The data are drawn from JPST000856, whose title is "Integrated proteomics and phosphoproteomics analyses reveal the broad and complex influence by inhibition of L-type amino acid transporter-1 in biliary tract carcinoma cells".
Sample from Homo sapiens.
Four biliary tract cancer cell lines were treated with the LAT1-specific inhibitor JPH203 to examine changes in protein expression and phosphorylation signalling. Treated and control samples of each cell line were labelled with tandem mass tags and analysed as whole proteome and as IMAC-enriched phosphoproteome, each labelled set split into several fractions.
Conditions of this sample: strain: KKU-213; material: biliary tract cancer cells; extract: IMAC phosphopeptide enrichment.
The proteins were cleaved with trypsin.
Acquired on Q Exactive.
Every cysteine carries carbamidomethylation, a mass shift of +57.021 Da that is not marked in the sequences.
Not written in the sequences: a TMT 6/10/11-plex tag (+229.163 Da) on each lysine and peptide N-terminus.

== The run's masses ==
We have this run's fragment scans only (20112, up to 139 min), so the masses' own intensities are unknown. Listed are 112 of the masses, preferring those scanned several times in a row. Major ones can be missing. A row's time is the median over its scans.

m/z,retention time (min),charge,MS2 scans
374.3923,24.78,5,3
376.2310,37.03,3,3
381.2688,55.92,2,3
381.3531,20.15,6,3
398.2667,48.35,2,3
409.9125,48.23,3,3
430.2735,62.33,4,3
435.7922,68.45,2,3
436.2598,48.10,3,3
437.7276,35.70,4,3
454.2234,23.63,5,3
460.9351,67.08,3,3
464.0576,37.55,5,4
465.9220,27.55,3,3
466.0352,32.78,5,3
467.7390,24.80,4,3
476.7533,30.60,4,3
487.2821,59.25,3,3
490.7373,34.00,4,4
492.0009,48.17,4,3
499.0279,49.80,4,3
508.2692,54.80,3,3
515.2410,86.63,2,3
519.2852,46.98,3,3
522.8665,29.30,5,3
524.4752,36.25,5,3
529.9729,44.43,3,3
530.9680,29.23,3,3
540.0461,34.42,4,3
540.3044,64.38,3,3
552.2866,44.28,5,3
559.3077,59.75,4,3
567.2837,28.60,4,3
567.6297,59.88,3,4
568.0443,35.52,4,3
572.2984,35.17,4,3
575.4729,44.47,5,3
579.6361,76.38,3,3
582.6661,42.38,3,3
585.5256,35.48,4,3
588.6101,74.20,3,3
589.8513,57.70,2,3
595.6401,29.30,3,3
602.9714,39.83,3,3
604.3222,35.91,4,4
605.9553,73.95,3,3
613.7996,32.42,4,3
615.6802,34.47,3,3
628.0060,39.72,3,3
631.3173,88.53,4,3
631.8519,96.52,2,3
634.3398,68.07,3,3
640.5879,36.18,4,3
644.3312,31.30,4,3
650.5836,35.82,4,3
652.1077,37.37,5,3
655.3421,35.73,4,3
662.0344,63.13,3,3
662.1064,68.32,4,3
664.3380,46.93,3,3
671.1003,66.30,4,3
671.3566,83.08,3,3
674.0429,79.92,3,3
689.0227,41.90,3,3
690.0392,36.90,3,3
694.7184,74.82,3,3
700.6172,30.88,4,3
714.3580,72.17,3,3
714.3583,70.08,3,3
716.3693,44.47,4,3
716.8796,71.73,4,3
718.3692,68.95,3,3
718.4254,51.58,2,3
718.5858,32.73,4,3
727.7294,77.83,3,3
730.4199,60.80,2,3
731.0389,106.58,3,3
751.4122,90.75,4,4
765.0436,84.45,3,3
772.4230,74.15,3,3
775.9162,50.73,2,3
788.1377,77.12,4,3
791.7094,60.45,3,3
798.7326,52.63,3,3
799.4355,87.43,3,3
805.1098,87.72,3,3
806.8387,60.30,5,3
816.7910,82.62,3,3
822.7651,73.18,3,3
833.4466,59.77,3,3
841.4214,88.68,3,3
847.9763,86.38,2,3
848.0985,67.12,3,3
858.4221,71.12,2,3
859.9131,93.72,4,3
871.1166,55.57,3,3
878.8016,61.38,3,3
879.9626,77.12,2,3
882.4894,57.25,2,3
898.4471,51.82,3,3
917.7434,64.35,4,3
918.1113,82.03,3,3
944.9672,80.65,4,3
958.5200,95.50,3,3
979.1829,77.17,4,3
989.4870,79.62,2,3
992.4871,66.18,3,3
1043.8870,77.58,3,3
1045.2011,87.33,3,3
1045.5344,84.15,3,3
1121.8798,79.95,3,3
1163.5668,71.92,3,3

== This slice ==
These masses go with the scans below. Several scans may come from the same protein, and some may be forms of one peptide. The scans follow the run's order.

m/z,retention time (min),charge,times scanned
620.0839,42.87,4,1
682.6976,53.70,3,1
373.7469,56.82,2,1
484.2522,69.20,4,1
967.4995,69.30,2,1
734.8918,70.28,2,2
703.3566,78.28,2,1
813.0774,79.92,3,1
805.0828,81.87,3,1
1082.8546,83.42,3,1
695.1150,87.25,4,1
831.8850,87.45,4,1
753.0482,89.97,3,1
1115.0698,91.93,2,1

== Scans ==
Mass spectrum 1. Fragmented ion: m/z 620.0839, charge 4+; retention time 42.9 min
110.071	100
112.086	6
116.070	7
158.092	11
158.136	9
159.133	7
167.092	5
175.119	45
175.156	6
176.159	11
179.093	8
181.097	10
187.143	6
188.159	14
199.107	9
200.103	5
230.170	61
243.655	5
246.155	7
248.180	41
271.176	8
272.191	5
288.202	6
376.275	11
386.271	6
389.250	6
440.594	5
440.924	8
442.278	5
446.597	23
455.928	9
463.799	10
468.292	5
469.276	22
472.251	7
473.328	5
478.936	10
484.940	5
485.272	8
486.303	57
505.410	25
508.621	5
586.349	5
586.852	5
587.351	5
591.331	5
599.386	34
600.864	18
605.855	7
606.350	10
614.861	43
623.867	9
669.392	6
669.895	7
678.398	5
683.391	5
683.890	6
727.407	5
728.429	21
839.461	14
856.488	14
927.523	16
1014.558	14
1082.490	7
Top hit: RKNS(+79.97)TGSGHSAQELPTIR (prob. 80%); else RKNSTGS(+79.97)GHSAQELPTIR (prob. 10%); else RKNST(+79.97)GSGHSAQELPTIR (prob. 5%)
Positional isomers that this scan does not fully resolve.
Protein: Unconventional prefoldin RPB5 interactor 1 (URI1, O94763)
Peak identities, taking the likeliest candidate: 175.119 is y1 +R, 288.202 is y2 +I, 389.250 is y3 +T, 486.303 is y4 +P, 243.655 is y4^2, 599.386 is y5 +L, 728.429 is y6 +E, 856.488 is y7 +Q, 927.523 is y8 +A, 1014.558 is y9 +S, 386.271 is b1 +R, 158.092 is y1-17, 271.176 is y2-17, 468.292 is y4-18, 469.276 is y4-17, 839.461 is y7-17, 463.799 is b4-98^2, 586.349 is b7-98^2, 614.861 is b8-98^2, 683.391 is b9-98^2, 181.097 is internal-PT-18, 199.107 is internal-PT, 200.103 is internal-AQ, 110.071 is imm H, 112.086 is imm R-17, 230.170 is intact tag, 586.852 is b7-98^2 M+1, 587.351 is b7-98^2 M+2, 683.890 is b9-98^2 M+1

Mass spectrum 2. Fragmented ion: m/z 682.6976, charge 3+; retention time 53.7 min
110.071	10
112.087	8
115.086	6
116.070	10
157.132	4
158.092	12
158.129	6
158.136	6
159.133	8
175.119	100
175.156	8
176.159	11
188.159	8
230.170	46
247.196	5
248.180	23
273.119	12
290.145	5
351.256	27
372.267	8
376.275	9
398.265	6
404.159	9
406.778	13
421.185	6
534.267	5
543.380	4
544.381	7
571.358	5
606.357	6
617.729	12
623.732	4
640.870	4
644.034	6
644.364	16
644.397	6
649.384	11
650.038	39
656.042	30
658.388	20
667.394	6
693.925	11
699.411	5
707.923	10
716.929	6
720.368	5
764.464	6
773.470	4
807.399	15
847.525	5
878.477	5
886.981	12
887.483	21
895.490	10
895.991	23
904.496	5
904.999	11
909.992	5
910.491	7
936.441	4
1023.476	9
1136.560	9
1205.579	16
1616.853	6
Top hit: KRS(+79.97)LSESSVIMDR (prob. 99%)
Protein: Zinc finger protein 106 (ZNF106, Q9H2Y7)
Peak identities: 175.119 is y1 +R, 290.145 is y2 +D, 421.185 is y3 +M, 534.267 is y4 +I, 720.368 is y6 +SV, 807.399 is y7 +S, 936.441 is y8 +E, 1023.476 is y9 +S, 1136.560 is y10 +L, 372.267 is b2^2 +KR, 158.092 is y1-17, 273.119 is y2-17, 404.159 is y3-17, 1205.579 is y11-98, 406.778 is b3-98^2, 571.358 is b6-98^2, 658.388 is b8-98^2, 707.923 is b9-98^2, 764.464 is b10-98^2, 650.038 is parent-98^3, 112.087 is imm R-17, 230.170 is intact tag

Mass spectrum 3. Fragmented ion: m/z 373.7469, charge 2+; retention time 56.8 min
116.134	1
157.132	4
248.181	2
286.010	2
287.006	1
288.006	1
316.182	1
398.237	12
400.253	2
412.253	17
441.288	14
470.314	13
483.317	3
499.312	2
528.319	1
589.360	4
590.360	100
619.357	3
Top hit: unidentified

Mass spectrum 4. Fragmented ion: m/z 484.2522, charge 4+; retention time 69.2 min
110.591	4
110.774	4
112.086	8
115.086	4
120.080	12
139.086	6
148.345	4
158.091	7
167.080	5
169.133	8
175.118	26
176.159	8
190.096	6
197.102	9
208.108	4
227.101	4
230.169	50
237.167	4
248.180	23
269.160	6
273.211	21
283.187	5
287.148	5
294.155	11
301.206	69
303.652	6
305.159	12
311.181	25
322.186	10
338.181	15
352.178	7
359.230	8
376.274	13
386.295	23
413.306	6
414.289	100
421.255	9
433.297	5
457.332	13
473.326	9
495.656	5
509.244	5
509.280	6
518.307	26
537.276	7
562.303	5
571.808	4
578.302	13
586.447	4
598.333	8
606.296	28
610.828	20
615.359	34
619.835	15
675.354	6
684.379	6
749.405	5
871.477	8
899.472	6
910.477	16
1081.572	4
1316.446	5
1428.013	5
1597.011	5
Top hit: ALAMPGRPES(+79.97)PPVFR (prob. 99%)
Protein: KN motif and ankyrin repeat domain-containing protein 2 (KANK2, Q63ZY3)
Peak identities: 175.118 is y1 +R, 322.186 is y2 +F, 421.255 is y3 +V, 518.307 is y4 +P, 615.359 is y5 +P, 301.206 is b1 +A, 414.289 is b2 +L, 158.091 is y1-17, 305.159 is y2-17, 598.333 is y5-17, 684.379 is y6-98, 910.477 is y8-98, 562.303 is y10-98^2, 610.828 is y11-98^2, 273.211 is a1, 386.295 is a2, 457.332 is a3, 227.101 is internal-PE, 311.181 is internal-PGR, 537.276 is internal-PGRPE, 112.086 is imm R-17, 120.080 is imm F, 230.169 is intact tag

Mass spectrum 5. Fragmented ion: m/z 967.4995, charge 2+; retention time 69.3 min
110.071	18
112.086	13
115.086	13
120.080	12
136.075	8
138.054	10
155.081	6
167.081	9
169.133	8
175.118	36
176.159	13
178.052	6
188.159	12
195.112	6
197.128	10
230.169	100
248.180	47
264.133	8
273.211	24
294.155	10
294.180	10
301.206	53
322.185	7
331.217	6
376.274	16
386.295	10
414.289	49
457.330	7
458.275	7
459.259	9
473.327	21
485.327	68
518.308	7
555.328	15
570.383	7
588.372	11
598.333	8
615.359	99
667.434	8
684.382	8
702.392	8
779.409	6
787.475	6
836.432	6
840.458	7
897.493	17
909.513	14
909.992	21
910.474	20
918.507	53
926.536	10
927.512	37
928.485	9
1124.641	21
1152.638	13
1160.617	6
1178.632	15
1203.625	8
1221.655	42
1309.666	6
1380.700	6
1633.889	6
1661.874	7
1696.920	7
Same neutral mass as scan 4, at another charge and at about the same time. Recurring here: scan 4's b1, b2, y1, y2, y4 and y5.
Top hit: ALAMPGRPES(+79.97)PPVFR (prob. 99%)
Protein: KN motif and ankyrin repeat domain-containing protein 2 (KANK2, Q63ZY3)
Peak identities: 175.118 is y1 +R, 322.185 is y2 +F, 518.308 is y4 +PV, 615.359 is y5 +P, 301.206 is b1 +A, 414.289 is b2 +L, 485.327 is b3 +A, 926.536 is b7, 1152.638 is b9 +PE, 598.333 is y5-17, 684.382 is y6-98, 910.474 is y8-98, 909.513 is b7-17, 1221.655 is b10-98, 273.211 is a1, 386.295 is a2, 457.330 is a3, 1124.641 is a9, 918.507 is parent-98^2, 155.081 is internal-PG, 169.133 is internal-PV-28, 195.112 is internal-PP, 197.128 is internal-PV, 294.180 is internal-PPV, 112.086 is imm R-17, 120.080 is imm F, 230.169 is intact tag

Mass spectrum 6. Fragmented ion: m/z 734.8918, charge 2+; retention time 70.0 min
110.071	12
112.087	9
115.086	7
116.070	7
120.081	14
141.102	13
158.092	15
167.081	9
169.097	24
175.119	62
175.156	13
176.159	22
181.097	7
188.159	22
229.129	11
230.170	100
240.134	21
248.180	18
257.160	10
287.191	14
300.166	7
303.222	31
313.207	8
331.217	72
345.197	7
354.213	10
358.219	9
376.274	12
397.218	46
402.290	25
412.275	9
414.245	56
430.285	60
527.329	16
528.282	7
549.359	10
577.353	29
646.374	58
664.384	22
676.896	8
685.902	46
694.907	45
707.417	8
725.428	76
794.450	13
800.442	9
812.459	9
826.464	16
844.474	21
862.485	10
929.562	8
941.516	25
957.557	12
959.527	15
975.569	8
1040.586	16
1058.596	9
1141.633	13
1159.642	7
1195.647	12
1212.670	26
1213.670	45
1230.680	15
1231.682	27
Top hit: TVFS(+79.97)PTLPAAR (prob. 75%); else TVFSPT(+79.97)LPAAR (prob. 25%)
Positional isomers that this scan does not fully resolve.
Protein: Zinc finger CCCH-type antiviral protein 1 (ZC3HAV1, Q7Z2W4)
Peak identities, taking the likeliest candidate: 175.119 is y1 +R, 414.245 is y4 +PAA, 527.329 is y5 +L, 725.428 is y7 +PT, 331.217 is b1 +T, 430.285 is b2 +V, 577.353 is b3 +F, 158.092 is y1-17, 229.129 is y2-17, 300.166 is y3-17, 397.218 is y4-17, 707.417 is y7-18, 354.213 is y7-18^2, 794.450 is y8-98, 941.516 is y9-98, 1040.586 is y10-98, 412.275 is b2-18, 646.374 is b4-98, 844.474 is b6-98, 957.557 is b7-98, 303.222 is a1, 402.290 is a2, 549.359 is a3, 685.902 is parent-98^2, 141.102 is internal-PA-28, 169.097 is internal-PA, 240.134 is internal-PAA, 112.087 is imm R-17, 120.081 is imm F, 230.170 is intact tag

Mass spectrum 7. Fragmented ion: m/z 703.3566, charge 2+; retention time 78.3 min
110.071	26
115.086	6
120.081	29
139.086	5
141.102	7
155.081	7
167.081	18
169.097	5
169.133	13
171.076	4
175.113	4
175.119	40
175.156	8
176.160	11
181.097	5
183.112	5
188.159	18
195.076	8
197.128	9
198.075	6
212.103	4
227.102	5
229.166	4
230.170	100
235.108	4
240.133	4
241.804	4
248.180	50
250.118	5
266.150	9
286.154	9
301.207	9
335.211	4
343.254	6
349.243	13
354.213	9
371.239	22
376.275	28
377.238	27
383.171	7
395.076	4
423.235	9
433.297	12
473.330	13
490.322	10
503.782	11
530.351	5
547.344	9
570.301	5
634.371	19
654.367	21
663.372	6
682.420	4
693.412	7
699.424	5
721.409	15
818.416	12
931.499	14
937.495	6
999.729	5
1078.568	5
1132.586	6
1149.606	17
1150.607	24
Top hit: FLGSSFS(+79.97)PVR (prob. 95%)
Protein: Wee1-like protein kinase (WEE1, P30291)
Peak identities: 175.119 is y1 +R, 371.239 is y3 +PV, 377.238 is b1 +F, 490.322 is b2 +L, 547.344 is b3 +G, 634.371 is b4 +S, 721.409 is b5 +S, 354.213 is y3-17, 818.416 is y8-98, 931.499 is y9-98, 937.495 is b7-98, 349.243 is a1, 693.412 is a5, 654.367 is parent-98^2, 120.081 is imm F, 230.170 is intact tag

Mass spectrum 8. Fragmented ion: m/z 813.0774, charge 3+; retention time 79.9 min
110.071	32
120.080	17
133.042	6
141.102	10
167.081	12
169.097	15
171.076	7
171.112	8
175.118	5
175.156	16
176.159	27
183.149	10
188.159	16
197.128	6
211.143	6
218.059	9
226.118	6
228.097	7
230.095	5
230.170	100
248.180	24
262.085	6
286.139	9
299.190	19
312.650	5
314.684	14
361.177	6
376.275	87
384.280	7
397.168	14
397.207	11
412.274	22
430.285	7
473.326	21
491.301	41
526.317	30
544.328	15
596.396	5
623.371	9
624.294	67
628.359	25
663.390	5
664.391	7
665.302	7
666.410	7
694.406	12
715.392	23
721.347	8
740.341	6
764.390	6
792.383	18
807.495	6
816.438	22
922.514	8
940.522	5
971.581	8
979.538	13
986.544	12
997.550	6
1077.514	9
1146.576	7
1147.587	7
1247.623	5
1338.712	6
Top hit: S(+79.97)LNPALDGLTCGLTSHDK (prob. 99%)
Protein: WD repeat-containing protein 47 (WDR47, O94967)
Peak identities: 376.275 is y1 +K, 491.301 is y2 +D, 628.359 is y3 +H, 314.684 is y3^2, 715.392 is y4 +S, 816.438 is y5 +T, 986.544 is y7 +GL, 1146.576 is y8 +C, 1247.623 is y9 +T, 397.168 is b1 +S(+79.97), 624.294 is b3 +LN, 721.347 is b4 +P, 792.383 is b5 +A, 1077.514 is b8 +LDG, 412.274 is b2-98, 526.317 is b3-98, 623.371 is b4-98, 694.406 is b5-98, 807.495 is b6-98, 922.514 is b7-98, 979.538 is b8-98, 764.390 is a5, 141.102 is internal-PA-28, 169.097 is internal-PA, 171.112 is internal-GL, 218.059 is internal-CG, 262.085 is internal-TC, 286.139 is internal-LDG, 397.207 is internal-PALD, 110.071 is imm H, 133.042 is imm C(cam), 230.170 is intact tag, 1147.587 is y8 M+1

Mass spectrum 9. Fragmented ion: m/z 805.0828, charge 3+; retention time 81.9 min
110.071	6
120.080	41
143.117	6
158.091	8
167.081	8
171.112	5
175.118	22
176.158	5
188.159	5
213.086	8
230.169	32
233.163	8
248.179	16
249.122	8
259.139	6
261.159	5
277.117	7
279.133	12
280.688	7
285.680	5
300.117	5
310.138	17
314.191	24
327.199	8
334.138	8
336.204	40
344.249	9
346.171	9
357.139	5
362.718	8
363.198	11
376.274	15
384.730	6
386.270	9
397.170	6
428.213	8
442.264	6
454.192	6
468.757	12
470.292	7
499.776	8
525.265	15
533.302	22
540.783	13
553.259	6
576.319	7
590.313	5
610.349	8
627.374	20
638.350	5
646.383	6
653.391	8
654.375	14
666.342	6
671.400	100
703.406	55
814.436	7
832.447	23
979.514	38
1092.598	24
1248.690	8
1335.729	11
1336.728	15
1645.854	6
Top hit: RTT(+79.97)TPPDSGVLFEGLGISTR (prob. 50%); else RTTT(+79.97)PPDSGVLFEGLGISTR (prob. 40%); else RT(+79.97)TTPPDSGVLFEGLGISTR (prob. 5%)
Positional isomers that this scan does not fully resolve.
Protein: E3 ubiquitin-protein ligase Topors (TOPORS, Q9NS56)
Peak identities, taking the likeliest candidate: 175.118 is y1 +R, 363.198 is y3 +ST, 533.302 is y5 +GI, 646.383 is y6 +L, 703.406 is y7 +G, 832.447 is y8 +E, 979.514 is y9 +F, 1092.598 is y10 +L, 1248.690 is y12 +GV, 1335.729 is y13 +S, 386.270 is b1 +R, 158.091 is y1-17, 259.139 is y2-17, 346.171 is y3-17, 814.436 is y8-18, 470.292 is b2-17, 285.680 is b3-98^2, 671.400 is b4-98, 336.204 is b4-98^2, 384.730 is b5-98^2, 1336.728 is b11-98, 143.117 is internal-GL-28, 171.112 is internal-GL, 213.086 is internal-PD, 233.163 is internal-LF-28, 249.122 is internal-FE-28, 261.159 is internal-LF, 277.117 is internal-FE, 300.117 is internal-PDS, 310.138 is internal-PPD, 334.138 is internal-FEG, 357.139 is internal-PDSG, 397.170 is internal-PPDS, 454.192 is internal-PPDSG, 553.259 is internal-PPDSGV, 120.080 is imm F, 230.169 is intact tag

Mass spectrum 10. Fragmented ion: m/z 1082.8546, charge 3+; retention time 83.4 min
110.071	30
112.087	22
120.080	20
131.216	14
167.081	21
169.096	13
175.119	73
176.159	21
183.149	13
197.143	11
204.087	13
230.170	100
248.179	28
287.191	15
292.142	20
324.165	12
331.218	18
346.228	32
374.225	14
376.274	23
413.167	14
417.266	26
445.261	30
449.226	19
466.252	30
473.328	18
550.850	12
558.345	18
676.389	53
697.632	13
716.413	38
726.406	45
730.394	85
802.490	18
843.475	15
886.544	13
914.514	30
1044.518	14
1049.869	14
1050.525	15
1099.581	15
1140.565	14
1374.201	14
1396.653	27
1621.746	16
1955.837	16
Top hit: GSALGDLAPS(+79.97)RPPSFSPCPAEDLFPGHR as its M+2 isotope (prob. 40%); else GSALGDLAPSRPPSFS(+79.97)PCPAEDLFPGHR as its M+2 isotope (prob. 25%); else GSALGDLAPSRPPS(+79.97)FSPCPAEDLFPGHR as its M+2 isotope (prob. 25%)
Positional isomers that this scan does not fully resolve.
Protein: Leucine-rich repeat and calponin homology domain-containing protein 4 (LRCH4, O75427)
Peak identities, taking the likeliest candidate: 175.119 is y1 +R, 466.252 is y4 +PGH, 726.406 is y6 +LF, 287.191 is b1 +G, 374.225 is b2 +S, 445.261 is b3 +A, 558.345 is b4 +L, 730.394 is b6 +GD, 843.475 is b7 +L, 914.514 is b8 +A, 449.226 is y4-17, 346.228 is a2, 417.266 is a3, 169.096 is internal-AP, 292.142 is internal-PGH, 413.167 is internal-PAED, 110.071 is imm H, 112.087 is imm R-17, 120.080 is imm F, 230.170 is intact tag

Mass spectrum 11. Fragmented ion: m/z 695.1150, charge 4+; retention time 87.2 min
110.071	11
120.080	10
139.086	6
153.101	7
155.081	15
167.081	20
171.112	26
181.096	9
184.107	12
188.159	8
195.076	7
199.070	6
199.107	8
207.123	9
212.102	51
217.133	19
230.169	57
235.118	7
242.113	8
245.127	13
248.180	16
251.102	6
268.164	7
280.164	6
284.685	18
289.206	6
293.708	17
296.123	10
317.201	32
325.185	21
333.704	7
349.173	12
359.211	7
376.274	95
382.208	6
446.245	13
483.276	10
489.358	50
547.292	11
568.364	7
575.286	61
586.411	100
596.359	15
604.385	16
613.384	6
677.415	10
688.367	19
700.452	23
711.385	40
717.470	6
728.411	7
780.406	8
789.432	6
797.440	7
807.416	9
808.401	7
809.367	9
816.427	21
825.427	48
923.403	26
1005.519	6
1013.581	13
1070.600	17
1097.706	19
Top hit: ESELQMTSAAS(+79.97)PHPGLLLDLK as its M+2 isotope (prob. 60%); else ESELQMTS(+79.97)AASPHPGLLLDLK as its M+2 isotope (prob. 20%); else ESELQMT(+79.97)SAASPHPGLLLDLK as its M+2 isotope (prob. 20%)
Positional isomers that this scan does not fully resolve.
Protein: Zinc finger protein 106 (ZNF106, Q9H2Y7)
Peak identities, taking the likeliest candidate: 376.274 is y1 +K, 489.358 is y2 +L, 604.385 is y3 +D, 717.470 is y4 +L, 1097.706 is y8, 359.211 is b1 +E, 446.245 is b2 +S, 575.286 is b3 +E, 688.367 is b4 +L, 816.427 is b5 +Q, 547.292 is a3, 268.164 is internal-PGL, 110.071 is imm H, 230.169 is intact tag

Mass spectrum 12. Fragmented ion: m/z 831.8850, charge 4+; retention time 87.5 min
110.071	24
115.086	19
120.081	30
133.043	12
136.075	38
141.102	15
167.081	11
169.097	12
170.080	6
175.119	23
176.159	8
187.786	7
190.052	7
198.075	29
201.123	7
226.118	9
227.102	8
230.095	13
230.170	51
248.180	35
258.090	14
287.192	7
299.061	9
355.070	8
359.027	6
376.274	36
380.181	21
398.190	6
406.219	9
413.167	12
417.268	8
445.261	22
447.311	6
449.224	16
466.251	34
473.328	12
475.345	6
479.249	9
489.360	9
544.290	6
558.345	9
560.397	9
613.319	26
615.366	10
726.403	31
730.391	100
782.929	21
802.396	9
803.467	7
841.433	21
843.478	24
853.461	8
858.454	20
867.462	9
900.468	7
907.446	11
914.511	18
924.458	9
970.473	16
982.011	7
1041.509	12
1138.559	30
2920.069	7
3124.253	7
Top hit: GSALGDLAPS(+79.97)RPPSFS(+79.97)PCPAEDLFPGHR (prob. 45%); else GSALGDLAPSRPPS(+79.97)FS(+79.97)PCPAEDLFPGHR (prob. 30%); else GSALGDLAPS(+79.97)RPPS(+79.97)FSPCPAEDLFPGHR (prob. 20%)
Positional isomers that this scan does not fully resolve.
Protein: Leucine-rich repeat and calponin homology domain-containing protein 4 (LRCH4, O75427)
Peak identities, taking the likeliest candidate: 175.119 is y1 +R, 466.251 is y4 +PGH, 613.319 is y5 +F, 726.403 is y6 +L, 841.433 is y7 +D, 970.473 is y8 +E, 1041.509 is y9 +A, 1138.559 is y10 +P, 287.192 is b1 +G, 445.261 is b3 +SA, 558.345 is b4 +L, 615.366 is b5 +G, 730.391 is b6 +D, 843.478 is b7 +L, 914.511 is b8 +A, 449.224 is y4-17, 417.268 is a3, 141.102 is internal-AP-28, 169.097 is internal-AP, 230.095 is internal-PC-28, 258.090 is internal-PC, 413.167 is internal-PAED, 110.071 is imm H, 120.081 is imm F, 133.043 is imm C(cam), 230.170 is intact tag

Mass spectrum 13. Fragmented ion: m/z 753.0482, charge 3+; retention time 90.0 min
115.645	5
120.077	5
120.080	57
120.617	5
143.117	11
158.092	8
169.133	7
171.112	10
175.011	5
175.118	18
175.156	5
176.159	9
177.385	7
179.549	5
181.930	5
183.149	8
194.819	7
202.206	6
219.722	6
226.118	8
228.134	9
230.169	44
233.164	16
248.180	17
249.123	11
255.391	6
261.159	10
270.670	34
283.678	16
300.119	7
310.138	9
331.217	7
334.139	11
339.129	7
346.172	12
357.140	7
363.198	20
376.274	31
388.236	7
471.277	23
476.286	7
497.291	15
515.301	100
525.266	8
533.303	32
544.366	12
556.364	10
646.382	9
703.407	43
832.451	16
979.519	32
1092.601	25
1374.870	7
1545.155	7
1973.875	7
Top hit: TTT(+79.97)PPDSGVLFEGLGISTR (prob. 75%); else TT(+79.97)TPPDSGVLFEGLGISTR (prob. 20%)
Positional isomers that this scan does not fully resolve.
Protein: E3 ubiquitin-protein ligase Topors (TOPORS, Q9NS56)
Peak identities, taking the likeliest candidate: 175.118 is y1 +R, 363.198 is y3 +ST, 476.286 is y4 +I, 533.303 is y5 +G, 646.382 is y6 +L, 703.407 is y7 +G, 832.451 is y8 +E, 979.519 is y9 +F, 1092.601 is y10 +L, 331.217 is b1 +T, 158.092 is y1-17, 346.172 is y3-17, 515.301 is b3-98, 143.117 is internal-GL-28, 171.112 is internal-GL, 228.134 is internal-GLG, 233.164 is internal-LF-28, 261.159 is internal-LF, 300.119 is internal-PDS, 310.138 is internal-PPD, 334.139 is internal-FEG, 357.140 is internal-PDSG, 120.080 is imm F, 230.169 is intact tag

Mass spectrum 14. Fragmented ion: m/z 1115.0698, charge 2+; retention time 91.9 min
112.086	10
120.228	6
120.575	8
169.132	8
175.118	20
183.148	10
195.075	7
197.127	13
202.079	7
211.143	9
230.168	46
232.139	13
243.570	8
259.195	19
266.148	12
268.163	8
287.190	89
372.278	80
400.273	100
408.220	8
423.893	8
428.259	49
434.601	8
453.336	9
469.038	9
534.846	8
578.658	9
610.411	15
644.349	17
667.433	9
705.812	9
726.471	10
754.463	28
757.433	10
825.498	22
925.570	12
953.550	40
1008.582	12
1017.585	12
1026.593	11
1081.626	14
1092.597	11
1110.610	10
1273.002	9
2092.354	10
Top hit: GLPLGSAVSS(+79.97)PVLFS(+79.97)PVGR (prob. 80%); else GLPLGSAVS(+79.97)SPVLFS(+79.97)PVGR (prob. 20%)
Positional isomers that this scan does not fully resolve.
Protein: Nuclear pore complex protein Nup133 (NUP133, Q8WUM0)
Peak identities, taking the likeliest candidate: 175.118 is y1 +R, 232.139 is y2 +G, 428.259 is y4 +PV, 287.190 is b1 +G, 400.273 is b2 +L, 610.411 is b4 +PL, 667.433 is b5 +G, 754.463 is b6 +S, 825.498 is b7 +A, 644.349 is y6-98, 757.433 is y7-98, 953.550 is y9-98, 259.195 is a1, 372.278 is a2, 726.471 is a6, 169.132 is internal-PV-28, 183.148 is internal-LP-28, 197.127 is internal-PV, 211.143 is internal-LP, 268.163 is internal-PLG, 112.086 is imm R-17, 230.168 is intact tag

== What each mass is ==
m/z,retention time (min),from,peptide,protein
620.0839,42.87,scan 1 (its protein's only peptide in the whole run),RKNS(+79.97)TGSGHSAQELPTIR (site uncertain),URI1 (rests on one peptide)
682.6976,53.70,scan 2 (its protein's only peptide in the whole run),KRS(+79.97)LSESSVIMDR,ZNF106 (rests on one peptide)
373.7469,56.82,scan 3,unlabelled,-
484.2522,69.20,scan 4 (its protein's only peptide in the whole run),ALAMPGRPES(+79.97)PPVFR,KANK2 (rests on one peptide)
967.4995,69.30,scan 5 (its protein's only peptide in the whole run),ALAMPGRPES(+79.97)PPVFR,KANK2 (rests on one peptide)
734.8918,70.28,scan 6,TVFS(+79.97)PTLPAAR (site uncertain),ZC3HAV1
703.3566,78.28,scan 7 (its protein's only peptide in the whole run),FLGSSFS(+79.97)PVR,WEE1 (rests on one peptide)
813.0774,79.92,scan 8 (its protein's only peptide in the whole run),S(+79.97)LNPALDGLTCGLTSHDK,WDR47 (rests on one peptide)
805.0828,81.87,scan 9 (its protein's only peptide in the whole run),RTT(+79.97)TPPDSGVLFEGLGISTR (site uncertain),TOPORS (rests on one peptide)
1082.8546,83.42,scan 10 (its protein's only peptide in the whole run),GSALGDLAPS(+79.97)RPPSFSPCPAEDLFPGHR as its M+2 isotope (site uncertain),LRCH4 (rests on one peptide)
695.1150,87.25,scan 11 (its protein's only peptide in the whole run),ESELQMTSAAS(+79.97)PHPGLLLDLK as its M+2 isotope (site uncertain),ZNF106 (rests on one peptide)
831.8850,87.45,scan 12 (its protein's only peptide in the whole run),GSALGDLAPS(+79.97)RPPSFS(+79.97)PCPAEDLFPGHR (site uncertain),LRCH4 (rests on one peptide)
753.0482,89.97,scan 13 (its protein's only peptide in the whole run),TTT(+79.97)PPDSGVLFEGLGISTR (site uncertain),TOPORS (rests on one peptide)
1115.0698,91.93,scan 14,GLPLGSAVSS(+79.97)PVLFS(+79.97)PVGR (site uncertain),NUP133

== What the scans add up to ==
- Scans 2 and 11: 2 peptides of Zinc finger protein 106 (ZNF106, Q9H2Y7). These scans cover residues 651-671 and 857-869 of its 1883 residues.
- Scans 9 and 13: 2 peptides of E3 ubiquitin-protein ligase Topors (TOPORS, Q9NS56). These scans cover residues 202-221 of its 1045 residues.